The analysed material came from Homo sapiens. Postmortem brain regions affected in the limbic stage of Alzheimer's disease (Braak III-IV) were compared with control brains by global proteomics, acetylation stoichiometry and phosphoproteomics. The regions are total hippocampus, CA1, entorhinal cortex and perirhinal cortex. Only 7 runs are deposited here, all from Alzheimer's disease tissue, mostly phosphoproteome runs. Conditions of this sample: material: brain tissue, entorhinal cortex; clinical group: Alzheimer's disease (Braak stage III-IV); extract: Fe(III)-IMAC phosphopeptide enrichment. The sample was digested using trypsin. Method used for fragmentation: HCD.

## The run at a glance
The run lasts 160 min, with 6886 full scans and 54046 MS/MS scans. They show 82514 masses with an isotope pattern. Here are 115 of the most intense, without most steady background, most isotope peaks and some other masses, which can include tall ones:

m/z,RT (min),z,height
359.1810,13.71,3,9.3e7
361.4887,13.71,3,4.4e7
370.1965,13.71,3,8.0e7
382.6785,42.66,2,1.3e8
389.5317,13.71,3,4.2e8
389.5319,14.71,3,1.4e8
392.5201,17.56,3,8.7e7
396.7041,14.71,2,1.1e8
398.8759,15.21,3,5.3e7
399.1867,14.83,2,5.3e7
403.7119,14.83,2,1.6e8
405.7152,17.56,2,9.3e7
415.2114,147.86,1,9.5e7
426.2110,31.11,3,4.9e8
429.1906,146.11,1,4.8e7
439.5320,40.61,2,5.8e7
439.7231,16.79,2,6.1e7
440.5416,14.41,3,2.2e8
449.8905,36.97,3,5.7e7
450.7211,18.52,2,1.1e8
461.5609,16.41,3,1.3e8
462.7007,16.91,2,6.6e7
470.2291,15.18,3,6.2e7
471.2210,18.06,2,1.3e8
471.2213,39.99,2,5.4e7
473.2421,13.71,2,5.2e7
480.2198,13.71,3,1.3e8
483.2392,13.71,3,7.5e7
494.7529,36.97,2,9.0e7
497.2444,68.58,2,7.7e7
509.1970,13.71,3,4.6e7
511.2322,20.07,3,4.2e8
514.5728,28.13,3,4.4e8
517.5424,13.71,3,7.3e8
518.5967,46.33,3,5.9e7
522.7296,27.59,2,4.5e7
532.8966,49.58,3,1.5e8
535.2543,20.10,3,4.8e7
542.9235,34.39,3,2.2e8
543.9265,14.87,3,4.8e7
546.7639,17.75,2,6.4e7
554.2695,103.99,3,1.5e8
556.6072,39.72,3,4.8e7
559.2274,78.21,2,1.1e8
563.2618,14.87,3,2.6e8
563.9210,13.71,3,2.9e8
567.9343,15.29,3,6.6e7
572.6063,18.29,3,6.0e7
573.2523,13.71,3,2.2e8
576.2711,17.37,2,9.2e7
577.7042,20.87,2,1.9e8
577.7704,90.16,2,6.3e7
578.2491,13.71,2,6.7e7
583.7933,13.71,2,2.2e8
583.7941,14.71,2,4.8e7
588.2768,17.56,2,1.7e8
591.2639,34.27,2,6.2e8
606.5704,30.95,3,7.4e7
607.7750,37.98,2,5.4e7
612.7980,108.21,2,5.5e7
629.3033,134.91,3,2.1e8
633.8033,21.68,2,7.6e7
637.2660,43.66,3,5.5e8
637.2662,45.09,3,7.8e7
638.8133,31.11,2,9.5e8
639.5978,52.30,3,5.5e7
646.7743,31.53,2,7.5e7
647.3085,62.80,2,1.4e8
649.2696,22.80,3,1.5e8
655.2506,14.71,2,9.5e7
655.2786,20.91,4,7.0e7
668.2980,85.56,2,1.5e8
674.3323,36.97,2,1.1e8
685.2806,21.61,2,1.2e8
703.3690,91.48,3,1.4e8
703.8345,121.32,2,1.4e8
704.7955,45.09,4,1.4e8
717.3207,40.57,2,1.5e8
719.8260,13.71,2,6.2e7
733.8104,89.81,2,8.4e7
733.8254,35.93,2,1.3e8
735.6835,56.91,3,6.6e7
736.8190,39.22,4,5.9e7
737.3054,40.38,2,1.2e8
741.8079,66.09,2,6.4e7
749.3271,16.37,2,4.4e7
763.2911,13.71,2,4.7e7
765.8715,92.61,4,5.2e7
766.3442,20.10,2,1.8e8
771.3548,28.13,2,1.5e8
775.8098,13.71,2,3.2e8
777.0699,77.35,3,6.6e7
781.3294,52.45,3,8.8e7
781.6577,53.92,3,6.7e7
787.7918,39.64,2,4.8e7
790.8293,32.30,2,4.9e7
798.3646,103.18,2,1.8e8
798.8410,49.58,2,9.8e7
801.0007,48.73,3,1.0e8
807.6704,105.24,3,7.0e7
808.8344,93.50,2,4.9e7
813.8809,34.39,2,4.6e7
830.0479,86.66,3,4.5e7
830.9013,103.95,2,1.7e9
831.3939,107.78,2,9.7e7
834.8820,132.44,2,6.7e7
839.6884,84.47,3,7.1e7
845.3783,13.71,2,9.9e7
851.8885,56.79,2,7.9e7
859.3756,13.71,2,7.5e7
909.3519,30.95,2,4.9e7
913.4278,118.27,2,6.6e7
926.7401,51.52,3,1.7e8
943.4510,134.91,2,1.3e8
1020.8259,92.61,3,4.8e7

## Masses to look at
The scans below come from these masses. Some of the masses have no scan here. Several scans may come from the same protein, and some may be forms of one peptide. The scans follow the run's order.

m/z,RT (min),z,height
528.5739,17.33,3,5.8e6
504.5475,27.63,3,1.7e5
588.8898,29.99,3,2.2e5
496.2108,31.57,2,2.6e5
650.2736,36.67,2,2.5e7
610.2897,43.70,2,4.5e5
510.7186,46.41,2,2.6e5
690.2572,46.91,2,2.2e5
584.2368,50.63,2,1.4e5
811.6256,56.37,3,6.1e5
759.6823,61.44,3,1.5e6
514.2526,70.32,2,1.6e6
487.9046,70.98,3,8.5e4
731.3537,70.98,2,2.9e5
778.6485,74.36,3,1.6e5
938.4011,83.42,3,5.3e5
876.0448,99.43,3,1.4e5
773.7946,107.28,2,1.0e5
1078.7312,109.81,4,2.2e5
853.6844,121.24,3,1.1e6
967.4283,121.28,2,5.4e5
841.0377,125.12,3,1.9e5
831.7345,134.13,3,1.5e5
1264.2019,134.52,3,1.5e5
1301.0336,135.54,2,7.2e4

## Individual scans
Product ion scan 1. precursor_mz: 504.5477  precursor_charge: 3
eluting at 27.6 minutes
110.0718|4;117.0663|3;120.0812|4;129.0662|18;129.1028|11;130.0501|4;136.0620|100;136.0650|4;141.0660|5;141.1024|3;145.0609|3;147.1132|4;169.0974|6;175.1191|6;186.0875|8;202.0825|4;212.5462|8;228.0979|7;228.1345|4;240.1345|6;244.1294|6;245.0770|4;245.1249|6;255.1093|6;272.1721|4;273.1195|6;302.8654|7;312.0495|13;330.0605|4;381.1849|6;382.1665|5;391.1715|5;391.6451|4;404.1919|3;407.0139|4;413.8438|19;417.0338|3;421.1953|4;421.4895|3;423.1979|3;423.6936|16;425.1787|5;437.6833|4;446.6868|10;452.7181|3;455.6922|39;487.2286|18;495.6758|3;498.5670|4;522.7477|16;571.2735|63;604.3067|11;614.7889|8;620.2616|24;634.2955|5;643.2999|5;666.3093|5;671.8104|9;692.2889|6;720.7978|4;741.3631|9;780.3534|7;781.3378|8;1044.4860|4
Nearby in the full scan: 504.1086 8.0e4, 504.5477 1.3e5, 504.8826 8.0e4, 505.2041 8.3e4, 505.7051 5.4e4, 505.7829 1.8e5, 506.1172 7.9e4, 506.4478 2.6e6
Top candidate: AGGSPAS(ph)YHGSTSPR
Probability: 99%
Other contenders: none
What each peak is: {"175.1191": "y1 +R", "272.1721": "y2 +P", "604.3067": "y6", "741.3631": "y7 +H", "452.7181": "y8++ +Y", "620.2616": "y11++ +PAS(ph)", "692.2889": "y13++ +GS", "720.7978": "y14++ +G", "129.0662": "b2 +AG", "186.0875": "b3 +G", "273.1195": "b4 +S", "487.2286": "y9-H3PO4++", "1044.4860": "y10-H3PO4", "522.7477": "y10-H3PO4++", "571.2735": "y11-H3PO4++", "614.7889": "y12-H3PO4++", "643.2999": "y13-H3PO4++", "671.8104": "y14-H3PO4++", "255.1093": "b4-H2O", "423.1979": "b6-H2O", "245.1249": "a4", "202.0825": "internal GGS", "110.0718": "immonium H"}

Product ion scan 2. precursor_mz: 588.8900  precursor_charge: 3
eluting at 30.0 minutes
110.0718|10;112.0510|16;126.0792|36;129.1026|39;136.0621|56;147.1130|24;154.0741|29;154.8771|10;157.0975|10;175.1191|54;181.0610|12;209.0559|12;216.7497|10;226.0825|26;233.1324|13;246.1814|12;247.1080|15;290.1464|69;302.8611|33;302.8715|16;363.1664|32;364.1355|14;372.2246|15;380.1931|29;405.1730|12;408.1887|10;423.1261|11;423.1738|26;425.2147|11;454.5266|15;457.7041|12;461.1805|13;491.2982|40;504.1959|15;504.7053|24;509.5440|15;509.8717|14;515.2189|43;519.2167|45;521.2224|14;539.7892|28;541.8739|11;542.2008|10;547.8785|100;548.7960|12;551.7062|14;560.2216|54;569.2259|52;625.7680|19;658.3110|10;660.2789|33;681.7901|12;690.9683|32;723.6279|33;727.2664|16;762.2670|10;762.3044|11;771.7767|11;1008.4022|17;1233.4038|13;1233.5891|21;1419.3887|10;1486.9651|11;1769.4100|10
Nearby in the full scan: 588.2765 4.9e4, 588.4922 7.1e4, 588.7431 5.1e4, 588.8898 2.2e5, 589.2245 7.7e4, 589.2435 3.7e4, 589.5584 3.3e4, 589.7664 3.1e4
Top candidate: unidentified

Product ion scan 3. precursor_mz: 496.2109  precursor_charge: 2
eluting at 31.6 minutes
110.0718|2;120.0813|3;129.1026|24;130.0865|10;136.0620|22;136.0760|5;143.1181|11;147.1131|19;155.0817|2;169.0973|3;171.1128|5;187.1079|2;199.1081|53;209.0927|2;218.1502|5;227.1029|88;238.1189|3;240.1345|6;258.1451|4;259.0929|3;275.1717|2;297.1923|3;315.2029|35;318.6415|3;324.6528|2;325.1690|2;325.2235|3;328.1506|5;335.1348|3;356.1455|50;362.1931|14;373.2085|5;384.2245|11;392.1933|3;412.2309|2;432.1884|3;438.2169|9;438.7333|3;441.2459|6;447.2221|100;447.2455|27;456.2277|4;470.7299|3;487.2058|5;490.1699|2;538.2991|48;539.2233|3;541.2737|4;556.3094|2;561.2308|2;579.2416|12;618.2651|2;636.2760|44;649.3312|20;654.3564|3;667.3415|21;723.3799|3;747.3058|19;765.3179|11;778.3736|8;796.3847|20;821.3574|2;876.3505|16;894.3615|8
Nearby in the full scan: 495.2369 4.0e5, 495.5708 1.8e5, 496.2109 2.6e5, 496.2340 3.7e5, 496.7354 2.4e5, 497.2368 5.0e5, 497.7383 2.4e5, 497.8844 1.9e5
Top candidate: PEEPGS(ph)PAK
Probability: 99%
Other contenders: none
What each peak is: {"147.1131": "y1 +K", "218.1502": "y2 +A", "315.2029": "y3 +P", "539.2233": "y5 +GS(ph)", "636.2760": "y6 +P", "318.6415": "y6++", "765.3179": "y7 +E", "894.3615": "y8 +E", "227.1029": "b2 +PE", "356.1455": "b3 +E", "129.1026": "y1-H2O", "130.0865": "y1-NH3", "297.1923": "y3-H2O", "384.2245": "y4-H3PO4", "441.2459": "y5-H3PO4", "538.2991": "y6-H3PO4", "618.2651": "y6-H2O", "667.3415": "y7-H3PO4", "747.3058": "y7-H2O", "796.3847": "y8-H3PO4", "876.3505": "y8-H2O", "209.0927": "b2-H2O", "579.2416": "b6-H3PO4", "199.1081": "a2", "328.1506": "a3", "447.2221": "parent-H3PO4++", "487.2058": "parent-H2O++", "155.0817": "internal PG", "169.0973": "internal PA", "259.0929": "internal EE", "490.1699": "internal PGS(ph)PA"}

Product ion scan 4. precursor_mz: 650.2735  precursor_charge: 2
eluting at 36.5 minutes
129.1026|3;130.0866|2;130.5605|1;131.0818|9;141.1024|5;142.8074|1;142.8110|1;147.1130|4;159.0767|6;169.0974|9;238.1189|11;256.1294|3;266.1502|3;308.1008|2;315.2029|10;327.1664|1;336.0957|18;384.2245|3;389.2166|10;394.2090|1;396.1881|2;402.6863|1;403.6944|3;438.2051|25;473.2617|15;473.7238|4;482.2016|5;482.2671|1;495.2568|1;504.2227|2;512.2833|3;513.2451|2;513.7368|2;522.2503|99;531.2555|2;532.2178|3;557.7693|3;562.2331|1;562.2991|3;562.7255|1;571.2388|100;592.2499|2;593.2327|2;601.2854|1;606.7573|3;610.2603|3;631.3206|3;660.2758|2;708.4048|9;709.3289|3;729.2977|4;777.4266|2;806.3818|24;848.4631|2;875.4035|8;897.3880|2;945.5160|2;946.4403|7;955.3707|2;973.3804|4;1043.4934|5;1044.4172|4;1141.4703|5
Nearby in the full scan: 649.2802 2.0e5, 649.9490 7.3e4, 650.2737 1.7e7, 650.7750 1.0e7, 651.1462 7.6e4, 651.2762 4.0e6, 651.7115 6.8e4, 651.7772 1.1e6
Top candidate: SAPAS(ph)PVQS(ph)PAK
Probability: 99%
Other contenders: none
What each peak is: {"147.1130": "y1 +K", "315.2029": "y3 +PA", "482.2016": "y4 +S(ph)", "610.2603": "y5 +Q", "709.3289": "y6 +V", "806.3818": "y7 +P", "403.6944": "y7++", "973.3804": "y8 +S(ph)", "1044.4172": "y9 +A", "1141.4703": "y10 +P", "571.2388": "y10++", "606.7573": "y11++ +A", "159.0767": "b2 +SA", "256.1294": "b3 +P", "327.1664": "b4 +A", "129.1026": "y1-H2O", "130.0866": "y1-NH3", "384.2245": "y4-H3PO4", "512.2833": "y5-H3PO4", "592.2499": "y5-H2O", "593.2327": "y5-NH3", "708.4048": "y7-H3PO4", "875.4035": "y8-H3PO4", "955.3707": "y8-H2O", "438.2051": "y8-H3PO4++", "946.4403": "y9-H3PO4", "473.7238": "y9-H3PO4++", "1043.4934": "y10-H3PO4", "522.2503": "y10-H3PO4++", "562.2331": "y10-H2O++", "562.7255": "y10-NH3++", "557.7693": "y11-H3PO4++", "238.1189": "b3-H2O", "396.1881": "b5-H3PO4", "131.0818": "a2", "601.2854": "parent-H3PO4++", "141.1024": "internal AP-CO", "169.0974": "internal AP", "336.0957": "internal PAS(ph)", "532.2178": "internal PAS(ph)PV", "660.2758": "internal PAS(ph)PVQ"}

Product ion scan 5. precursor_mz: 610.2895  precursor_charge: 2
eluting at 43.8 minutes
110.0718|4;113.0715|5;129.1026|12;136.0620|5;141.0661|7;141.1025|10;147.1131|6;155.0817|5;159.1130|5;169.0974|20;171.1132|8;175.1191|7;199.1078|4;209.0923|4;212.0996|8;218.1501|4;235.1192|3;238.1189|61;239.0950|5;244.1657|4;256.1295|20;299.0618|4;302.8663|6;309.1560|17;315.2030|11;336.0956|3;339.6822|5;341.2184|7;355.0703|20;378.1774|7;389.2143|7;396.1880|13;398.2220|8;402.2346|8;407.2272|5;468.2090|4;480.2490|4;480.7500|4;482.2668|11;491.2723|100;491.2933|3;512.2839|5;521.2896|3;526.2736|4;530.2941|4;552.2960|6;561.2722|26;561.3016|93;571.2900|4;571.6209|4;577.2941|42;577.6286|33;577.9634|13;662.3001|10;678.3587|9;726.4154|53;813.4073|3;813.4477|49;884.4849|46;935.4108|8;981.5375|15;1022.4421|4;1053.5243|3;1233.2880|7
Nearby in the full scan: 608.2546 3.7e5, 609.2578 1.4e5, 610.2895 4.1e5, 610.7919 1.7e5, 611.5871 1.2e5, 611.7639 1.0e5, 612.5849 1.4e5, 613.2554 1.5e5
Against scan 4, the neutral mass is about 79.97 Da lighter. The peaks in common include that scan's y1 and y3. Moved by the same mass: scan 4's y4 to 402.2346, y5 to 530.2941, y7 to 726.4154.
Top candidate: S(ph)APASPVQSPAK
Probability: 99%
Other contenders: none
What each peak is: {"147.1131": "y1 +K", "218.1501": "y2 +A", "315.2030": "y3 +P", "402.2346": "y4 +S", "530.2941": "y5 +Q", "726.4154": "y7 +PV", "813.4477": "y8 +S", "407.2272": "y8++", "884.4849": "y9 +A", "981.5375": "y10 +P", "491.2723": "y10++", "336.0956": "b3 +S(ph)AP", "129.1026": "y1-H2O", "512.2839": "y5-H2O", "398.2220": "y8-H2O++", "482.2668": "y10-H2O++", "141.0661": "b2-H3PO4", "238.1189": "b3-H3PO4", "309.1560": "b4-H3PO4", "396.1880": "b5-H3PO4", "561.3016": "parent-H3PO4++", "141.1025": "internal AP-CO", "169.0974": "internal AP", "256.1295": "internal PAS"}

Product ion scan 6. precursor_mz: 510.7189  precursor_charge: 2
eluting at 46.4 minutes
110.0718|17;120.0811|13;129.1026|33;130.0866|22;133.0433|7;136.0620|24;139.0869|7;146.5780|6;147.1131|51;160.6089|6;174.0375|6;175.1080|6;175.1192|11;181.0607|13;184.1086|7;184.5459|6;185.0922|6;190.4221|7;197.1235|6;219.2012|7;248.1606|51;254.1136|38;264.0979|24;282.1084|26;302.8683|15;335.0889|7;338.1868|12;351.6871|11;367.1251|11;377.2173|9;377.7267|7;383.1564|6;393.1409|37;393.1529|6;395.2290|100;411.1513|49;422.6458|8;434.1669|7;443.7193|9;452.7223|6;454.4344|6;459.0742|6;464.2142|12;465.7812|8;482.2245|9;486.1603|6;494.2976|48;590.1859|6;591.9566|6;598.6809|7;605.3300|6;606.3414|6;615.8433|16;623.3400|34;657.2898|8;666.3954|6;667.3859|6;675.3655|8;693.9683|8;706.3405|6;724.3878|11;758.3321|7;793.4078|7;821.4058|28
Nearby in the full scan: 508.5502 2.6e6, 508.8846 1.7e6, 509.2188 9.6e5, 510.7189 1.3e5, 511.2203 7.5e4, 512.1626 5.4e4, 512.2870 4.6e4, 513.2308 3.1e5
Top candidate: ES(ph)TEVFTK
Probability: 98%
Other contenders: none
What each peak is: {"147.1131": "y1 +K", "248.1606": "y2 +T", "395.2290": "y3 +F", "494.2976": "y4 +V", "623.3400": "y5 +E", "724.3878": "y6 +T", "129.1026": "y1-H2O", "130.0866": "y1-NH3", "377.2173": "y3-H2O", "605.3300": "y5-H2O", "793.4078": "y7-H3PO4", "120.0811": "immonium F"}

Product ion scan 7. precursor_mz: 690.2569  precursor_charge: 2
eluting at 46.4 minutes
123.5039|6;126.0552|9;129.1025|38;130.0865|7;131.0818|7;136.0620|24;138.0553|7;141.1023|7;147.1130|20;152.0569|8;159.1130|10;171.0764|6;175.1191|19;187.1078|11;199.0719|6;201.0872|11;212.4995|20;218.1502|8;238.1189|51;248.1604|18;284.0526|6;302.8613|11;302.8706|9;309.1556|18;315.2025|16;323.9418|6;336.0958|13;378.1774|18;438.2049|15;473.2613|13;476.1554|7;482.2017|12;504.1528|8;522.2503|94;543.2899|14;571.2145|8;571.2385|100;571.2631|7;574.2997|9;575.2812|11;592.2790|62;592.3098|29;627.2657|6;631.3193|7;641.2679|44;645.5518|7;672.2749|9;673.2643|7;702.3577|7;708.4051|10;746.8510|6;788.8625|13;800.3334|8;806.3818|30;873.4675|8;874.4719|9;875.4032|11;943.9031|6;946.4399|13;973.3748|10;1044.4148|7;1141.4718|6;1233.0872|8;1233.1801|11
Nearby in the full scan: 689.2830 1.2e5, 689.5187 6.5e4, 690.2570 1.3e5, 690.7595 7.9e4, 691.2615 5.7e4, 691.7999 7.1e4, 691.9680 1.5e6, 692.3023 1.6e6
Relative to scan 4, this peptide measures about 79.97 Da heavier. Recurring here: scan 4's y1, y3, y4, y7, y8, y9, y10 and y10++. Moved by the same mass: that scan's b3 to 336.0958.
Top candidate: S(ph)APAS(ph)PVQS(ph)PAK
Probability: 95%
Other contenders: none
What each peak is: {"147.1130": "y1 +K", "218.1502": "y2 +A", "315.2025": "y3 +P", "482.2017": "y4 +S(ph)", "806.3818": "y7 +PVQ", "973.3748": "y8 +S(ph)", "1044.4148": "y9 +A", "1141.4718": "y10 +P", "571.2385": "y10++", "336.0958": "b3 +S(ph)AP", "129.1025": "y1-H2O", "130.0865": "y1-NH3", "708.4051": "y7-H3PO4", "875.4032": "y8-H3PO4", "438.2049": "y8-H3PO4++", "946.4399": "y9-H3PO4", "522.2503": "y10-H3PO4++", "238.1189": "b3-H3PO4", "309.1556": "b4-H3PO4", "476.1554": "b5-H3PO4", "672.2749": "b7-H3PO4", "800.3334": "b8-H3PO4", "641.2679": "parent-H3PO4++"}

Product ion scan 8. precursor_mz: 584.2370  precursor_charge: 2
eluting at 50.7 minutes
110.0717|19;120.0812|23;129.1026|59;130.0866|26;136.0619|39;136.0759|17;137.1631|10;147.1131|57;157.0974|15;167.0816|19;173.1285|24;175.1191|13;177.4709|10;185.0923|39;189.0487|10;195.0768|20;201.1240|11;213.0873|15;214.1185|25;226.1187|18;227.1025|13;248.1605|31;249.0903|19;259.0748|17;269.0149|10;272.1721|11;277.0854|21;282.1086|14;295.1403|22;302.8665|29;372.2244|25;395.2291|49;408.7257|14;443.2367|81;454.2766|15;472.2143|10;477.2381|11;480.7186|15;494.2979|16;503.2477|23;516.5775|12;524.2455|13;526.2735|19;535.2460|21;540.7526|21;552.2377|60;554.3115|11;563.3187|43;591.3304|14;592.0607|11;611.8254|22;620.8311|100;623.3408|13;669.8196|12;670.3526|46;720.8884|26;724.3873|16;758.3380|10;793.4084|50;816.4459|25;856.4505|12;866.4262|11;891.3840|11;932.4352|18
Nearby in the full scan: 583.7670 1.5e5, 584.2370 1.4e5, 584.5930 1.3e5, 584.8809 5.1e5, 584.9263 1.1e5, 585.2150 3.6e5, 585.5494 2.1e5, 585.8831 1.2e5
Against scan 6, this peptide measures about 147.04 Da heavier. The peaks in common include scan 6's y1, y2, y3, y4, y5 and y6.
Top candidate: M(ox)ES(ph)TEVFTK
Probability: 98%
Other contenders: none
What each peak is: {"147.1131": "y1 +K", "248.1605": "y2 +T", "395.2291": "y3 +F", "494.2979": "y4 +V", "623.3408": "y5 +E", "724.3873": "y6 +T", "891.3840": "y7 +S(ph)", "277.0854": "b2 +M(ox)E", "129.1026": "y1-H2O", "130.0866": "y1-NH3", "793.4084": "y7-H3PO4", "213.0873": "b2-CH4SO", "259.0748": "b2-H2O", "249.0903": "a2", "535.2460": "parent-H3PO4++", "552.2377": "parent-CH4SO++", "477.2381": "internal TEVF", "120.0812": "immonium F"}

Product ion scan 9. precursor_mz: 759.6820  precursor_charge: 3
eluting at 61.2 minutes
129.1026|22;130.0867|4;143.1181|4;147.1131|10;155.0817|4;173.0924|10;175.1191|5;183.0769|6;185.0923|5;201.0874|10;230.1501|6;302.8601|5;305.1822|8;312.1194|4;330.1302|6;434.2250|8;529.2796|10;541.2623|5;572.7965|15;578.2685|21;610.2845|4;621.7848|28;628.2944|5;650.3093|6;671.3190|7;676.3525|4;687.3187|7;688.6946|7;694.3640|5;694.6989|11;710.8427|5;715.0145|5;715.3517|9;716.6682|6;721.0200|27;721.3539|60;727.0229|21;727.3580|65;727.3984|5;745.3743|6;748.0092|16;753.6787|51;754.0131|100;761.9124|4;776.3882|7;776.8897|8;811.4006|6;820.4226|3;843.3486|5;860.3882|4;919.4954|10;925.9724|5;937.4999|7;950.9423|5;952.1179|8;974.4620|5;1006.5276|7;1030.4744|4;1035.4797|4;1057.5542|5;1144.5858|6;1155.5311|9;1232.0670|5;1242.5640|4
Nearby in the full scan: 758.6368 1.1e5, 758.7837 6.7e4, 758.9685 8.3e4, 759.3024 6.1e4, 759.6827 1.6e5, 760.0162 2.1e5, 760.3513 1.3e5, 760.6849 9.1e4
Top candidate: EAETKS(ph)PLVSPSKS(ph)LEEGTK
Probability: 80%
Other contenders: EAET(ph)KSPLVSPSKS(ph)LEEGTK (15%)
Too few site-determining ions to place the modification firmly.
What each peak is (best match): {"147.1131": "y1 +K", "305.1822": "y3 +GT", "434.2250": "y4 +E", "676.3525": "y6 +LE", "843.3486": "y7 +S(ph)", "1155.5311": "y10 +PSK", "578.2685": "y10++", "1242.5640": "y11 +S", "621.7848": "y11++", "671.3190": "y12++ +V", "776.3882": "y14++ +PL", "974.4620": "y17++ +TKS(ph)", "716.6682": "y19+++ +AE", "201.0874": "b2 +EA", "330.1302": "b3 +E", "1035.4797": "b9", "610.2845": "b11++ +SP", "129.1026": "y1-H2O", "130.0867": "y1-NH3", "230.1501": "y2-H2O", "745.3743": "y7-H3PO4", "1057.5542": "y10-H3PO4", "529.2796": "y10-H3PO4++", "1144.5858": "y11-H3PO4", "572.7965": "y11-H3PO4++", "727.3984": "y14-H3PO4++", "1030.4744": "y18-NH3++", "183.0769": "b2-H2O", "312.1194": "b3-H2O", "541.2623": "b5-H2O", "628.2944": "b6-H3PO4", "937.4999": "b9-H3PO4", "173.0924": "a2", "727.0229": "parent-H3PO4+++", "753.6787": "parent-H2O+++", "754.0131": "parent-NH3+++", "185.0923": "internal SP", "776.8897": "y14++ M+1"}

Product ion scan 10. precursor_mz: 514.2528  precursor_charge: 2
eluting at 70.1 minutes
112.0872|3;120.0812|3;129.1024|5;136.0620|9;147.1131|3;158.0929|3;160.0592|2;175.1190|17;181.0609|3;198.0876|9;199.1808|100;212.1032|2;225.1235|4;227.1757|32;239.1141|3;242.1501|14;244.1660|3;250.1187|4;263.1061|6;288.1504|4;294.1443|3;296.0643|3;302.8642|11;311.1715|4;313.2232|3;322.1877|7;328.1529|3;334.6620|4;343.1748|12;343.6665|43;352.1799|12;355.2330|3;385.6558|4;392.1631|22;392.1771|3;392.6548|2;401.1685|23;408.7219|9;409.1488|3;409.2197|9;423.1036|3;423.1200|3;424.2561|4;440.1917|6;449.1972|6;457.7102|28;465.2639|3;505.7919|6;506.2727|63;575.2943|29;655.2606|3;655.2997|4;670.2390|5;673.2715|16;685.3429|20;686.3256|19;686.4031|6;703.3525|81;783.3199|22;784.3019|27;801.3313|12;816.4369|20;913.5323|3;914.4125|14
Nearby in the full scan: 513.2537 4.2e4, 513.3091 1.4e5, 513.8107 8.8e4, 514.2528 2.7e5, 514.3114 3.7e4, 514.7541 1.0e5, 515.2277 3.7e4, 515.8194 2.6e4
Top candidate: ILQS(ph)PSFR
Probability: 99%
Other contenders: none
What each peak is: {"175.1190": "y1 +R", "322.1877": "y2 +F", "409.2197": "y3 +S", "506.2727": "y4 +P", "673.2715": "y5 +S(ph)", "801.3313": "y6 +Q", "401.1685": "y6++", "914.4125": "y7 +L", "457.7102": "y7++", "227.1757": "b2 +IL", "355.2330": "b3 +Q", "158.0929": "y1-NH3", "575.2943": "y5-H3PO4", "655.2606": "y5-H2O", "288.1504": "y5-H3PO4++", "703.3525": "y6-H3PO4", "783.3199": "y6-H2O", "784.3019": "y6-NH3", "352.1799": "y6-H3PO4++", "392.1631": "y6-H2O++", "392.6548": "y6-NH3++", "816.4369": "y7-H3PO4", "408.7219": "y7-H3PO4++", "449.1972": "y7-NH3++", "424.2561": "b4-H3PO4", "199.1808": "a2", "465.2639": "parent-H3PO4++", "242.1501": "internal LQ", "296.0643": "internal QS(ph)", "409.1488": "internal LQS(ph)", "112.0872": "immonium R-NH3", "120.0812": "immonium F"}

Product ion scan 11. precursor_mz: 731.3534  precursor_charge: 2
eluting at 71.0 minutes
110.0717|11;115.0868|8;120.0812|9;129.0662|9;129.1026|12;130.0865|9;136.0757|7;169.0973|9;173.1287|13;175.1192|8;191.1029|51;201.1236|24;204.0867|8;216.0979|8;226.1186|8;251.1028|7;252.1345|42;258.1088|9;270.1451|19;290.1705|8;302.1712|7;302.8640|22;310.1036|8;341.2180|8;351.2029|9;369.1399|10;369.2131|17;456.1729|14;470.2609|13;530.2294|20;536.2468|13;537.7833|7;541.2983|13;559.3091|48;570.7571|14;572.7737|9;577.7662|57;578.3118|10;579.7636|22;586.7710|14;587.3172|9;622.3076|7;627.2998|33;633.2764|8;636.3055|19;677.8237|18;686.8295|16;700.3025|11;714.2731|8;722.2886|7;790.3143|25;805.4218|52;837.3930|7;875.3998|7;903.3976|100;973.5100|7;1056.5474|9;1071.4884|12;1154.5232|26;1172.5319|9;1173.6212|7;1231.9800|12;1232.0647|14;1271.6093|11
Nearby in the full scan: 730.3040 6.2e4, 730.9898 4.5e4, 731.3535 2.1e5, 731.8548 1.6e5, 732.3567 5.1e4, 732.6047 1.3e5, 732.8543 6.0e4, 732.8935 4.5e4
Top candidate: HKS(ph)EVEIPATVTA
Probability: 99%
Other contenders: none
What each peak is: {"191.1029": "y2 +TA", "290.1705": "y3 +V", "559.3091": "y6 +PAT", "790.3143": "b6", "903.3976": "b7 +I", "1071.4884": "b9 +PA", "536.2468": "b9++", "1172.5319": "b10 +T", "586.7710": "b10++", "1271.6093": "b11 +V", "636.3055": "b11++", "686.8295": "b12++ +T", "541.2983": "y6-H2O", "805.4218": "b7-H3PO4", "973.5100": "b9-H3PO4", "1154.5232": "b10-H2O", "537.7833": "b10-H3PO4++", "577.7662": "b10-H2O++", "1173.6212": "b11-H3PO4", "587.3172": "b11-H3PO4++", "627.2998": "b11-H2O++", "677.8237": "b12-H2O++", "875.3998": "a7", "169.0973": "internal PA", "173.1287": "internal TV-CO", "201.1236": "internal TV", "252.1345": "internal PAT-H2O", "270.1451": "internal PAT", "302.1712": "internal TVT", "369.2131": "internal PATV", "470.2609": "internal PATVT", "110.0717": "immonium H"}

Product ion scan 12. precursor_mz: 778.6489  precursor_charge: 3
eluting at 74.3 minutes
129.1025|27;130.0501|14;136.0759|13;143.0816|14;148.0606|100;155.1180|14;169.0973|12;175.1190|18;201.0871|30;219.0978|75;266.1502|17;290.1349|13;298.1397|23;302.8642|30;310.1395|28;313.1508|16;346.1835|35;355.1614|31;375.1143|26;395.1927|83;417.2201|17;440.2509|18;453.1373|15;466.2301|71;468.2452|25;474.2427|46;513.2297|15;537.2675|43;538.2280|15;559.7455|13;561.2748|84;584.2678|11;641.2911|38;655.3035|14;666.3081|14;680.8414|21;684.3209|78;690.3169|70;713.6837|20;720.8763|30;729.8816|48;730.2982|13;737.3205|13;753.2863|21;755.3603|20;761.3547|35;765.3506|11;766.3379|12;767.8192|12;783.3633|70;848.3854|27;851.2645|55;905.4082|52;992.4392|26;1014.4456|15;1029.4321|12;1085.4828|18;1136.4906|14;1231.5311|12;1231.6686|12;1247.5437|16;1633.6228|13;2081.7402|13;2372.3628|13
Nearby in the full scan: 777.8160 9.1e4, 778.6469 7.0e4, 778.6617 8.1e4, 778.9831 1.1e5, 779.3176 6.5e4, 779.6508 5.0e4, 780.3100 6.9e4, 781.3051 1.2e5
Top candidate: S(ph)LDGLSEAC(cam)GGAGSSGSAESGAGGGR
Probability: 95%
Other contenders: none
What each peak is: {"175.1190": "y1 +R", "346.1835": "y4 +GGG", "417.2201": "y5 +A", "474.2427": "y6 +G", "561.2748": "y7 +S", "690.3169": "y8 +E", "761.3547": "y9 +A", "848.3854": "y10 +S", "905.4082": "y11 +G", "992.4392": "y12 +S", "1136.4906": "y14 +GS", "453.1373": "b4", "559.7455": "y14-H2O++", "767.8192": "y19-H2O++", "298.1397": "b3-H3PO4", "355.1614": "b4-H3PO4", "468.2452": "b5-H3PO4", "684.3209": "b7-H3PO4", "755.3603": "b8-H3PO4", "1029.4321": "b11-H3PO4"}

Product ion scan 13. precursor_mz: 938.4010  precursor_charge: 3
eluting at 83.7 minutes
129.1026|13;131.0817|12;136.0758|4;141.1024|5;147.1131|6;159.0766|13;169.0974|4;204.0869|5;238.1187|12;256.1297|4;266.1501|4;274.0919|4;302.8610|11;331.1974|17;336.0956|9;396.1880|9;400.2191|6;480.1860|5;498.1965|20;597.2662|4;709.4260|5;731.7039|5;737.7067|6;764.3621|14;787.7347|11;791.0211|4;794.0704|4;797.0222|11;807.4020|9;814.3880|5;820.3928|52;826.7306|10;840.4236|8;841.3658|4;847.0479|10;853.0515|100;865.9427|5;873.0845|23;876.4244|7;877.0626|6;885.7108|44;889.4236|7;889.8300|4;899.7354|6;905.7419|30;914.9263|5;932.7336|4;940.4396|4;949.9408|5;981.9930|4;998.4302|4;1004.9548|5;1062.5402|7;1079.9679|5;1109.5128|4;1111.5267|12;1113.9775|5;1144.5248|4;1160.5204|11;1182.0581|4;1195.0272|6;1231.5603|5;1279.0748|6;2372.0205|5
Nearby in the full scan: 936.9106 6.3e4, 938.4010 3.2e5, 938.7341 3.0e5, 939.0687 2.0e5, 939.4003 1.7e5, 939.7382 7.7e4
Against scan 4, the neutral mass is about 1513.65 Da heavier. Shared peaks include that scan's b2, b3 and y1. Shifted by that mass, divided by the ion's charge: that scan's y7++ to 1160.5204 (y20++ here).
Top candidate: SAPAS(ph)PVQS(ph)PAKEAETKS(ph)PLVS(ph)PSK
Probability: 95%
Other contenders: none
What each peak is: {"147.1131": "y1 +K", "331.1974": "y3 +PS", "498.1965": "y4 +S(ph)", "597.2662": "y5 +V", "807.4020": "y7 +PL", "914.9263": "y16++", "998.4302": "y17++ +S(ph)", "1160.5204": "y20++ +PVQ", "885.7108": "y23+++ +PAS(ph)", "159.0766": "b2 +SA", "256.1297": "b3 +P", "129.1026": "y1-H2O", "400.2191": "y4-H3PO4", "480.1860": "y4-H2O", "709.4260": "y7-H3PO4", "876.4244": "y8-H3PO4", "865.9427": "y16-H3PO4++", "1111.5267": "y20-H3PO4++", "1195.0272": "y21-H3PO4++", "1279.0748": "y23-H3PO4++", "238.1187": "b3-H2O", "396.1880": "b5-H3PO4", "1109.5128": "b21-H3PO4++", "131.0817": "a2", "905.7419": "parent-H3PO4+++", "932.7336": "parent-NH3+++", "336.0956": "internal PAS(ph)"}

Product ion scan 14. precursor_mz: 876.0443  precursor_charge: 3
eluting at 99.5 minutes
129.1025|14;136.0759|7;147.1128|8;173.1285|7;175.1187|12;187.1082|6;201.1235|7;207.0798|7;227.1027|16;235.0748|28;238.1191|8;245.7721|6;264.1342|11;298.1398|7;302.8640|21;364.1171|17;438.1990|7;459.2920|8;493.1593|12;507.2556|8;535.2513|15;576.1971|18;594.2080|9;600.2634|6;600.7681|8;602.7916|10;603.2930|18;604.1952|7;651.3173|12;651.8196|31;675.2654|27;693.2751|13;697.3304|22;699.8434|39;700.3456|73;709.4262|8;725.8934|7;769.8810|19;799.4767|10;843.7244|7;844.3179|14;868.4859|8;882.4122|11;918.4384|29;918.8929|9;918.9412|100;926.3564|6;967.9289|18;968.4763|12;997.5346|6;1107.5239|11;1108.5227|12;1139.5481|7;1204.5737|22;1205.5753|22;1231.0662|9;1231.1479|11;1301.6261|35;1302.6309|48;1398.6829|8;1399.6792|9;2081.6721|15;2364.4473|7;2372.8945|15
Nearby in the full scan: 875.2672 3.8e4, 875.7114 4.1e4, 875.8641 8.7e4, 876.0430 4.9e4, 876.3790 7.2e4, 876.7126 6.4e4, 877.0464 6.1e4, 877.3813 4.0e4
Top candidate: M(ox)SEETVPEAAS(ph)PPPPQGQPYFDR
Probability: 99%
Other contenders: none
What each peak is: {"175.1187": "y1 +R", "697.3304": "y5", "882.4122": "y7 +GQ", "1107.5239": "y9 +PQ", "1204.5737": "y10 +P", "602.7916": "y10++", "1301.6261": "y11 +P", "651.3173": "y11++", "1398.6829": "y12 +P", "699.8434": "y12++", "918.8929": "y16++", "235.0748": "b2 +M(ox)S", "364.1171": "b3 +E", "493.1593": "b4 +E", "594.2080": "b5 +T", "693.2751": "b6 +V", "918.4384": "y17-H3PO4++", "576.1971": "b5-H2O", "675.2654": "b6-H2O", "207.0798": "a2", "298.1398": "internal PEA", "136.0759": "immonium Y", "1108.5227": "y9 M+1", "1205.5753": "y10 M+1", "1302.6309": "y11 M+1", "1399.6792": "y12 M+1"}

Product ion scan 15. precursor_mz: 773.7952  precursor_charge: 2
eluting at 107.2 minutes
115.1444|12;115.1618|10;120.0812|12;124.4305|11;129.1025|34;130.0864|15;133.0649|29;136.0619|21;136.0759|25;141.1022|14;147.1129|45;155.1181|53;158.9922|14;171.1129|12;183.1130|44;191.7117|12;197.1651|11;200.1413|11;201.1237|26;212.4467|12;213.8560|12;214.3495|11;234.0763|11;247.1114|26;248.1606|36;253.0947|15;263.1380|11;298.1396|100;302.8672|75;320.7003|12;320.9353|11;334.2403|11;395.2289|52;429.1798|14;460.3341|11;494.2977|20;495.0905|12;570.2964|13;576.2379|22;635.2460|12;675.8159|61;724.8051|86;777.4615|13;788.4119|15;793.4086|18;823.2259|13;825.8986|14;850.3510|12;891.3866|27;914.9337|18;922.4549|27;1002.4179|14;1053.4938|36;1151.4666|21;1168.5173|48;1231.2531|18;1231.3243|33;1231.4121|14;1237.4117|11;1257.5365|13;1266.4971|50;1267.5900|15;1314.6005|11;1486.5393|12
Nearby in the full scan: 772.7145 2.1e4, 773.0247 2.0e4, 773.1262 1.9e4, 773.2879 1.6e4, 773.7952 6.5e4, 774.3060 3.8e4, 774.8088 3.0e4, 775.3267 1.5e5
Relative to scan 6, the neutral mass is about 526.15 Da heavier. Recurring here: scan 6's y1, y2, y3 and y4.
Top candidate: T(ph)VDMES(ph)TEVFTK
Probability: 65%
Other contenders: T(ph)VDMEST(ph)EVFTK (35%)
Too few site-determining ions to place the modification firmly.
What each peak is (best match): {"147.1129": "y1 +K", "248.1606": "y2 +T", "395.2289": "y3 +F", "494.2977": "y4 +V", "891.3866": "y7 +S(ph)TE", "1151.4666": "y9 +ME", "576.2379": "y9++", "1266.4971": "y10 +D", "129.1025": "y1-H2O", "130.0864": "y1-NH3", "793.4086": "y7-H3PO4", "922.4549": "y8-H3PO4", "1002.4179": "y8-H2O", "1053.4938": "y9-H3PO4", "1168.5173": "y10-H3PO4", "1267.5900": "y11-H3PO4", "183.1130": "b2-H3PO4", "298.1396": "b3-H3PO4", "429.1798": "b4-H3PO4", "253.0947": "a2", "724.8051": "parent-H3PO4++", "120.0812": "immonium F"}

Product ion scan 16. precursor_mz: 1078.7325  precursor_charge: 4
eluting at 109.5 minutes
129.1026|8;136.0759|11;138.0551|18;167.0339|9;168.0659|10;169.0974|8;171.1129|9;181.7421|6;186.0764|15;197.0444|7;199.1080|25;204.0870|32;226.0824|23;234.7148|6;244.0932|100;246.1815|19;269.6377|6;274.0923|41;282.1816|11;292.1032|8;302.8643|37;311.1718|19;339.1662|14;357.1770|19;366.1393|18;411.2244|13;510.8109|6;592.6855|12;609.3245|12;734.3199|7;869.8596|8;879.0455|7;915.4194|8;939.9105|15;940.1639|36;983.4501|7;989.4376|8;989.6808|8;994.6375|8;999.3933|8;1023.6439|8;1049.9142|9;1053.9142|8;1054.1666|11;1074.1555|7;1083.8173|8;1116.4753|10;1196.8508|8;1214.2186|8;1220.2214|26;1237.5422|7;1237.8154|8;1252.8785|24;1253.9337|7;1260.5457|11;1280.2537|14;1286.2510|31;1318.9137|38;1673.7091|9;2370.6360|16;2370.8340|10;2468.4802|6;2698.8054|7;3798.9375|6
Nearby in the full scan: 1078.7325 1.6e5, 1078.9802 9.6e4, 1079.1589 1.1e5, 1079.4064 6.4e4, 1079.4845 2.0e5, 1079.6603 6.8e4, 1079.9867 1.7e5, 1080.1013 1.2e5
Top candidate: ENLC(cam)STFC(cam)KEVVRNAN(deam)EEEYSIGSSSEESAEVATEEVK
Probability: 30%
Other contenders: ENLC(cam)STFC(cam)KEVVRN(deam)ANEEEYSIGSSSEESAEVATEEVK (25%); another sequence or form (45%)
What each peak is (best match): {"246.1815": "y2 +VK", "244.0932": "b2 +EN", "357.1770": "b3 +L", "1237.5422": "b20++", "129.1026": "y1-H2O", "226.0824": "b2-H2O", "339.1662": "b3-H2O", "136.0759": "immonium Y"}

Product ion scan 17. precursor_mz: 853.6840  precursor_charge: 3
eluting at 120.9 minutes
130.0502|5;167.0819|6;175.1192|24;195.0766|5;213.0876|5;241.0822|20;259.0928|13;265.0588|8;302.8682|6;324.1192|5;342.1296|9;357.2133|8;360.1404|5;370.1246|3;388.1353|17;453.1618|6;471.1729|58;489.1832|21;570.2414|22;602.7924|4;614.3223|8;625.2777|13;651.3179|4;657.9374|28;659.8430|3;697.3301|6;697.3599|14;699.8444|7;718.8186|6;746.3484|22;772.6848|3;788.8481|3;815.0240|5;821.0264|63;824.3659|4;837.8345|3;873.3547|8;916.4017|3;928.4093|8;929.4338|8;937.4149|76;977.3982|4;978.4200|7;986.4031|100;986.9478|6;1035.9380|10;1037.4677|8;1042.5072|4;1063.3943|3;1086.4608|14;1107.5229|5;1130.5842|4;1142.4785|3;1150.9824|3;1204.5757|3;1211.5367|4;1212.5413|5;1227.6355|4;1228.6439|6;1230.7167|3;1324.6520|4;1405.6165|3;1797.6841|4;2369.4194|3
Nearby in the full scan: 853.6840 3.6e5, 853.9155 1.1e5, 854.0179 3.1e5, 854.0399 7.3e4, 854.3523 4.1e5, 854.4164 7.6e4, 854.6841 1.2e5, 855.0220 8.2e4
Relative to scan 14, the neutral mass is about 67.08 Da lighter. The peaks in common include that scan's y1, y5, y9, y10, y10++, y11++ and y12++.
Top candidate: S(ph)EETVPEAAS(ph)PPPPQGQPYFDR
Probability: 70%
Other contenders: SEET(ph)VPEAAS(ph)PPPPQGQPYFDR (15%); another sequence or form (15%)
Too few site-determining ions to place the modification firmly.
What each peak is (best match): {"175.1192": "y1 +R", "697.3301": "y5", "1107.5229": "y9", "1204.5757": "y10 +P", "602.7924": "y10++", "651.3179": "y11++ +P", "699.8444": "y12++ +P", "625.2777": "b6-H3PO4", "1063.3943": "b10-H3PO4", "821.0264": "parent-H3PO4+++"}

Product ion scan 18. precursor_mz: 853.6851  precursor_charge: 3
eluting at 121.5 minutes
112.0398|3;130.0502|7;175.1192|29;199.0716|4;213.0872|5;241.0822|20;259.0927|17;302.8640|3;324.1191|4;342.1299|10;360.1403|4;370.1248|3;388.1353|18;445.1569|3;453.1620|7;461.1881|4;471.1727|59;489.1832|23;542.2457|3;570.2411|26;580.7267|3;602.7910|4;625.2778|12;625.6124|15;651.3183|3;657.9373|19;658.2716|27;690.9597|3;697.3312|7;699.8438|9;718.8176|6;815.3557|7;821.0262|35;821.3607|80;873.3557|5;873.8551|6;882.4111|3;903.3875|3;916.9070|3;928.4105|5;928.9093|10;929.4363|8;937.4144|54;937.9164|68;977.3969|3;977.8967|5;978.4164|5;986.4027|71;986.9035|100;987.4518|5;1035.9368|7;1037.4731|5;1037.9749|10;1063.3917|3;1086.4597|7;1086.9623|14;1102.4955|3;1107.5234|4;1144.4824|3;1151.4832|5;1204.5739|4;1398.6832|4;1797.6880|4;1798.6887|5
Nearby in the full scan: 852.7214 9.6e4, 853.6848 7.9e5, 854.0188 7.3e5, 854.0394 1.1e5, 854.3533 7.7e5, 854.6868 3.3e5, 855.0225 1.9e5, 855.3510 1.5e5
Relative to scan 14, this peptide measures about 67.08 Da lighter. Shared peaks include scan 14's y5, y7, y9, y10, y10++, y11++, y12 and y12++.
Top candidate: S(ph)EETVPEAAS(ph)PPPPQGQPYFDR
Probability: 75%
Other contenders: SEET(ph)VPEAAS(ph)PPPPQGQPYFDR (10%); another sequence or form (15%)
Too few site-determining ions to place the modification firmly.
What each peak is (best match): {"175.1192": "y1 +R", "697.3312": "y5", "882.4111": "y7 +GQ", "1107.5234": "y9 +PQ", "1204.5739": "y10 +P", "602.7910": "y10++", "651.3183": "y11++ +P", "1398.6832": "y12 +P", "699.8438": "y12++", "199.0716": "b2-H3PO4", "625.2778": "b6-H3PO4", "1063.3917": "b10-H3PO4", "821.0262": "parent-H3PO4+++", "821.3607": "parent-H3PO4+++ M+1"}

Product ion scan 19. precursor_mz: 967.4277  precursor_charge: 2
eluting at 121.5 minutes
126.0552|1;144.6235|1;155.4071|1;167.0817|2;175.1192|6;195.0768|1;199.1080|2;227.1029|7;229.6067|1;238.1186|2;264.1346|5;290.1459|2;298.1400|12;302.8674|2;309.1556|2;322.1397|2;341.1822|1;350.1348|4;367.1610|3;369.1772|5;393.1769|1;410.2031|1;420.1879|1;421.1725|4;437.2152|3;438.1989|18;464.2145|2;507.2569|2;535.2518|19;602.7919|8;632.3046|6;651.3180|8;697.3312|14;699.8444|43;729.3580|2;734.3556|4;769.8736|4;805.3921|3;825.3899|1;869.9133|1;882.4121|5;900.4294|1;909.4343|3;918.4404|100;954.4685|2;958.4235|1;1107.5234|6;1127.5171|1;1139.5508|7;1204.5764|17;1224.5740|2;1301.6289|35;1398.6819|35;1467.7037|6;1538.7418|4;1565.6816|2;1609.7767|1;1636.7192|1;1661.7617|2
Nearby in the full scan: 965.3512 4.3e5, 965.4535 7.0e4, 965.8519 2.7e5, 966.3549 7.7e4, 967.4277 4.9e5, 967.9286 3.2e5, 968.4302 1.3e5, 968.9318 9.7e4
Against scan 14, the neutral mass is about 692.27 Da lighter. Recurring here: scan 14's y7, y9, y10, y10++, y11, y11++, y12 and y12++.
Top candidate: PEAAS(ph)PPPPQGQPYFDR
Probability: 99%
Other contenders: none
What each peak is: {"175.1192": "y1 +R", "290.1459": "y2 +D", "437.2152": "y3 +F", "697.3312": "y5 +PY", "825.3899": "y6 +Q", "882.4121": "y7 +G", "1107.5234": "y9 +PQ", "1204.5764": "y10 +P", "602.7919": "y10++", "1301.6289": "y11 +P", "651.3180": "y11++", "1398.6819": "y12 +P", "699.8444": "y12++", "1565.6816": "y13 +S(ph)", "1636.7192": "y14 +A", "227.1029": "b2 +PE", "298.1400": "b3 +A", "369.1772": "b4 +A", "420.1879": "y3-NH3", "1467.7037": "y13-H3PO4", "734.3556": "y13-H3PO4++", "1538.7418": "y14-H3PO4", "769.8736": "y14-H3PO4++", "1609.7767": "y15-H3PO4", "805.3921": "y15-H3PO4++", "869.9133": "y16-H3PO4++", "438.1989": "b5-H3PO4", "535.2518": "b6-H3PO4", "632.3046": "b7-H3PO4", "729.3580": "b8-H3PO4", "954.4685": "b10-H3PO4", "1139.5508": "b12-H3PO4", "1661.7617": "b16-H3PO4", "199.1080": "a2", "341.1822": "a4", "918.4404": "parent-H3PO4++", "958.4235": "parent-H2O++"}

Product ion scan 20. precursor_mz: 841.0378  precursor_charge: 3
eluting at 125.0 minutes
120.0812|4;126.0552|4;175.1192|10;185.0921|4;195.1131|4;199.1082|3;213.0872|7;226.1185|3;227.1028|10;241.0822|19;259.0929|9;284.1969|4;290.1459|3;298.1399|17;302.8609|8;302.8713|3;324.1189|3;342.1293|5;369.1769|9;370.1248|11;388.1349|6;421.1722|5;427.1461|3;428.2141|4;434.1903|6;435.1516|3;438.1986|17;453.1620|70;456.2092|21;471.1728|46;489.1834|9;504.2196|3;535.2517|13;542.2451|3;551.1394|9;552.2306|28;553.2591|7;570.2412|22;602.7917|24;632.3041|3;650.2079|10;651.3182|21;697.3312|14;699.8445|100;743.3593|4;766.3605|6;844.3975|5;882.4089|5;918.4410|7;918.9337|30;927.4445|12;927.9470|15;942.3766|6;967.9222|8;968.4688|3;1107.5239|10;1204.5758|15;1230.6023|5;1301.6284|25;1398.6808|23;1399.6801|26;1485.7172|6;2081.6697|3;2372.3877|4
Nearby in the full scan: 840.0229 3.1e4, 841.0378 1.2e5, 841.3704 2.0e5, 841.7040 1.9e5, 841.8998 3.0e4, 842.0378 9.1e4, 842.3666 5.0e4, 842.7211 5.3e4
Against scan 19, this peptide measures about 587.25 Da heavier. The peaks in common include that scan's y7, y9, y10, y10++, y11, y11++, y12 and y12++.
Top candidate: (ac)-SEET(ph)VPEAASPPPPQGQPYFDR
Probability: 90%
Other contenders: (ac)-S(ph)EETVPEAASPPPPQGQPYFDR (5%)
Too few site-determining ions to place the modification firmly.
What each peak is (best match): {"175.1192": "y1 +R", "290.1459": "y2 +D", "697.3312": "y5 +PYF", "882.4089": "y7 +GQ", "1107.5239": "y9 +PQ", "1204.5758": "y10 +P", "602.7917": "y10++", "1301.6284": "y11 +P", "651.3182": "y11++", "1398.6808": "y12 +P", "699.8445": "y12++", "1485.7172": "y13 +S", "743.3593": "y13++", "927.4445": "y17++", "259.0929": "b2 +(ac)-SE", "388.1349": "b3 +E", "918.4410": "y17-H2O++", "918.9337": "y17-NH3++", "968.4688": "y18-NH3++", "241.0822": "b2-H2O", "370.1248": "b3-H2O", "471.1728": "b4-H3PO4", "551.1394": "b4-H2O", "570.2412": "b5-H3PO4", "650.2079": "b5-H2O", "185.0921": "internal SP", "195.1131": "internal PP", "199.1082": "internal PE-CO", "226.1185": "internal PQ", "227.1028": "internal PE", "298.1399": "internal PEA", "369.1769": "internal PEAA", "456.2092": "internal PEAAS", "553.2591": "internal PEAASP", "120.0812": "immonium F", "927.9470": "y17++ M+1", "1399.6801": "y12 M+1"}

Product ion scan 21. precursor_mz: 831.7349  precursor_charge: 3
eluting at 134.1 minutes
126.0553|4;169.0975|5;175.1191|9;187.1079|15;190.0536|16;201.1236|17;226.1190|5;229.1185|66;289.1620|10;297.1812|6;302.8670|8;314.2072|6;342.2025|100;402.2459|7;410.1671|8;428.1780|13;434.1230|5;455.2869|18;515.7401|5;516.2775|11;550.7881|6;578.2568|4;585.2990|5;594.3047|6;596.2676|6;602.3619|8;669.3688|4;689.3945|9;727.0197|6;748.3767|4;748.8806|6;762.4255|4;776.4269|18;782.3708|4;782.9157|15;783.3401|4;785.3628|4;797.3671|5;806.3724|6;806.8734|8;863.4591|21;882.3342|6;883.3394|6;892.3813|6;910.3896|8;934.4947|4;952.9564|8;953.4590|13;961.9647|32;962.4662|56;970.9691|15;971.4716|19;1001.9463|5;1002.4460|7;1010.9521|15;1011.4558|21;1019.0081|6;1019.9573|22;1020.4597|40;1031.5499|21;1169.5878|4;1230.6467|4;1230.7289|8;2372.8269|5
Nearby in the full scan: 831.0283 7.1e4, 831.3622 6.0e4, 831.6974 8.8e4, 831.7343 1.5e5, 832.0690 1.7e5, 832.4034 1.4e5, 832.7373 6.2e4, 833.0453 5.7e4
Top candidate: DLILPN(deam)GGTPAGTSS(ph)PASSSSLLNR
Probability: 90%
Other contenders: none
What each peak is: {"175.1191": "y1 +R", "289.1620": "y2 +N", "402.2459": "y3 +L", "602.3619": "y5 +SL", "689.3945": "y6 +S", "776.4269": "y7 +S", "863.4591": "y8 +S", "934.4947": "y9 +A", "1031.5499": "y10 +P", "516.2775": "y10++", "806.3724": "y16++", "1019.9573": "y21++", "229.1185": "b2 +DL", "342.2025": "b3 +I", "455.2869": "b4 +L", "550.7881": "y11-H3PO4++", "594.3047": "y12-H3PO4++", "797.3671": "y16-H2O++", "970.9691": "y21-H3PO4++", "1010.9521": "y21-H2O++", "201.1236": "a2", "314.2072": "a3", "169.0975": "internal PA", "226.1190": "internal PAG", "428.1780": "internal PN(deam)GGT", "806.8734": "y16++ M+1", "971.4716": "y21-H3PO4++ M+1", "1011.4558": "y21-H2O++ M+1", "1020.4597": "y21++ M+1"}

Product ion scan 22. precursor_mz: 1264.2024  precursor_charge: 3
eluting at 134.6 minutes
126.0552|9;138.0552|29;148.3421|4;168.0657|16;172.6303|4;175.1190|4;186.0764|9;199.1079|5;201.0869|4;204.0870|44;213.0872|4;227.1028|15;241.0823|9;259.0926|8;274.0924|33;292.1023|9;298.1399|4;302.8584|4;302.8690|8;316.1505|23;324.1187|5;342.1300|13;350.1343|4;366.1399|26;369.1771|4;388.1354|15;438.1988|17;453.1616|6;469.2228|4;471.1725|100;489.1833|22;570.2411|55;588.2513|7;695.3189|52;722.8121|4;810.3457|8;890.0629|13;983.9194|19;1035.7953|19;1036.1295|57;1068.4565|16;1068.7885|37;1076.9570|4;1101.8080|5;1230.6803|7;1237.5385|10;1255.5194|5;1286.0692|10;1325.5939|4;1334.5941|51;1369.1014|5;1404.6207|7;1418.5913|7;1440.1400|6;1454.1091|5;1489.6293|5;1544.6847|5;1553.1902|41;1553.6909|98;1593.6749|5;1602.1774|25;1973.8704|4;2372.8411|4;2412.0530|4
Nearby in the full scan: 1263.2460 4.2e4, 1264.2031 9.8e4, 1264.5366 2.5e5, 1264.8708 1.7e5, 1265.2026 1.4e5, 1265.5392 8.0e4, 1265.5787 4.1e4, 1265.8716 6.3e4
Relative to scan 20, the neutral mass is about 1269.49 Da heavier. Shared peaks include scan 20's b2, b3 and y1. Shifted by that mass, divided by the ion's charge: scan 20's y10++ to 1237.5385 (y20++ here), y11++ to 1286.0692 (y21++ here), y12++ to 1334.5941 (y22++ here).
Top candidate: (ac)-SEETVPEAAS(ph)PPPPQGQPYFDRFSEDDPEYMR
Probability: 99%
Other contenders: none
What each peak is: {"175.1190": "y1 +R", "469.2228": "y3 +YM", "695.3189": "y5 +PE", "810.3457": "y6 +D", "722.8121": "y11++", "983.9194": "y15++", "1237.5385": "y20++", "1286.0692": "y21++ +P", "1334.5941": "y22++ +P", "1602.1774": "y27++", "259.0926": "b2 +(ac)-SE", "388.1354": "b3 +E", "489.1833": "b4 +T", "588.2513": "b5 +V", "1369.1014": "b24++", "1404.6207": "y24-H3PO4++", "1440.1400": "y25-H3PO4++", "1553.1902": "y27-H3PO4++", "1593.6749": "y27-NH3++", "241.0823": "b2-H2O", "471.1725": "b4-H2O", "570.2411": "b5-H2O", "199.1079": "internal PE-CO", "201.0869": "internal EA", "213.0872": "internal DP", "227.1028": "internal PE", "298.1399": "internal PEA", "324.1187": "internal DPE-H2O", "342.1300": "internal DPE", "369.1771": "internal PEAA", "1553.6909": "y27-H3PO4++ M+1"}

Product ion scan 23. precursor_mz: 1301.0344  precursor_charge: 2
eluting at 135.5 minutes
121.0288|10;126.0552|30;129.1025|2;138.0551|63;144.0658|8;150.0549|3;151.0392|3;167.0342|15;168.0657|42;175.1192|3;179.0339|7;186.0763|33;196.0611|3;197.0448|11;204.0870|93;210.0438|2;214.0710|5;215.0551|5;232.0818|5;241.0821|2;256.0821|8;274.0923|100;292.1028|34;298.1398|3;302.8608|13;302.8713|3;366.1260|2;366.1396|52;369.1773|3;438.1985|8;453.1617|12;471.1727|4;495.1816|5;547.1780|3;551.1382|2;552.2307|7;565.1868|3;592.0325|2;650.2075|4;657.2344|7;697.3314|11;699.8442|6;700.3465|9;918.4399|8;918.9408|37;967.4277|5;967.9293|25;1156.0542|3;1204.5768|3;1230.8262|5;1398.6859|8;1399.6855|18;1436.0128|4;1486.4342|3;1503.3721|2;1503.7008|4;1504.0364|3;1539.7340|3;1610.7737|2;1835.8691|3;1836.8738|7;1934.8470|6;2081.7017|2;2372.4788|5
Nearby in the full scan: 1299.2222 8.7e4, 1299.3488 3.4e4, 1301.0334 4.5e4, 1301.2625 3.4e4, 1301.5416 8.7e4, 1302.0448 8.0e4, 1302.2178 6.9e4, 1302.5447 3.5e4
Against scan 20, the neutral mass is about 79.96 Da heavier. Shared peaks include that scan's y1, y5, y10, y12 and y12++. Moved by the same mass, divided by the ion's charge: scan 20's y17++ to 967.4277.
Top candidate: (ac)-S(ph)EETVPEAAS(ph)PPPPQGQPYFDR
Probability: 80%
Other contenders: (ac)-SEET(ph)VPEAAS(ph)PPPPQGQPYFDR (5%)
Too few site-determining ions to place the modification firmly.
What each peak is (best match): {"175.1192": "y1 +R", "697.3314": "y5", "1204.5768": "y10", "1398.6859": "y12 +PP", "699.8442": "y12++", "967.4277": "y17++", "1835.8691": "y17-H3PO4", "918.4399": "y17-H3PO4++", "241.0821": "b2-H3PO4", "471.1727": "b4-H3PO4", "551.1382": "b4-H2O", "650.2075": "b5-H2O", "700.3465": "y12++ M+1"}

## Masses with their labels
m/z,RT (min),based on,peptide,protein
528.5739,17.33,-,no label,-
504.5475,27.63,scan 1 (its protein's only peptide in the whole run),AGGSPAS(ph)YHGSTSPR,EPN2 (or a close relative) (rests on one peptide)
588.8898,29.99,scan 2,no label,-
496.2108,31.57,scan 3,PEEPGS(ph)PAK,ADD2
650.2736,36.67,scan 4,SAPAS(ph)PVQS(ph)PAK,ADD2
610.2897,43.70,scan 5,S(ph)APASPVQSPAK,ADD2
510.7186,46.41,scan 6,ES(ph)TEVFTK,"CSN1S2 of Bos taurus, a contaminant"
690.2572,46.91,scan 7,S(ph)APAS(ph)PVQS(ph)PAK,ADD2
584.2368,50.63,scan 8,M(ox)ES(ph)TEVFTK,"CSN1S2 of Bos taurus, a contaminant"
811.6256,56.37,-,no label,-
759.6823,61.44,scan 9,EAETKS(ph)PLVSPSKS(ph)LEEGTK (site uncertain),ADD2
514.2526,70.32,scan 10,ILQS(ph)PSFR,ADD2
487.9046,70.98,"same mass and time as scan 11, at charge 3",HKS(ph)EVEIPATVTA,ADD2
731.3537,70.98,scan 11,HKS(ph)EVEIPATVTA,ADD2
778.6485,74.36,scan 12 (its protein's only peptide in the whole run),S(ph)LDGLSEAC(cam)GGAGSSGSAESGAGGGR,BORCS6 (rests on one peptide)
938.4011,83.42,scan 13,SAPAS(ph)PVQS(ph)PAKEAETKS(ph)PLVS(ph)PSK,ADD2
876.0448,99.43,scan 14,M(ox)SEETVPEAAS(ph)PPPPQGQPYFDR,ADD2
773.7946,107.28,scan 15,T(ph)VDMES(ph)TEVFTK (site uncertain),"CSN1S2 of Bos taurus, a contaminant"
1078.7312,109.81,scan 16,ENLC(cam)STFC(cam)KEVVRNAN(deam)EEEYSIGSSSEESAEVATEEVK (only a guess),"CSN1S2 of Bos taurus, a contaminant, if the peptide is right"
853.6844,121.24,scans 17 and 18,S(ph)EETVPEAAS(ph)PPPPQGQPYFDR (site uncertain),ADD2
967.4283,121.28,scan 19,PEAAS(ph)PPPPQGQPYFDR,ADD2
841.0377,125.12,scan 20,(ac)-SEET(ph)VPEAASPPPPQGQPYFDR (site uncertain),ADD2
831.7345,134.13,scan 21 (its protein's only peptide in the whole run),DLILPN(deam)GGTPAGTSS(ph)PASSSSLLNR,SNX30 (rests on one peptide)
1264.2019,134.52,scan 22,(ac)-SEETVPEAAS(ph)PPPPQGQPYFDRFSEDDPEYMR,ADD2
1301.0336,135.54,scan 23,(ac)-S(ph)EETVPEAAS(ph)PPPPQGQPYFDR (site uncertain),ADD2

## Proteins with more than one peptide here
- Scans 3, 4, 5, 7, 9, 10, 11, 13, 14, 17, 18, 19, 20, 22 and 23: 10 peptides of Beta-adducin (ADD2, P35612). These scans cover residues 1-33, 57-64, 394-406 and 587-627 of its 726 residues.
- Scans 6, 8 and 15: 3 peptides of Alpha-S2-casein (CSN1S2, P02663, Bos taurus), a common contaminant. These scans cover residues 153-164 of its 222 residues. Scan 16 may belong here too.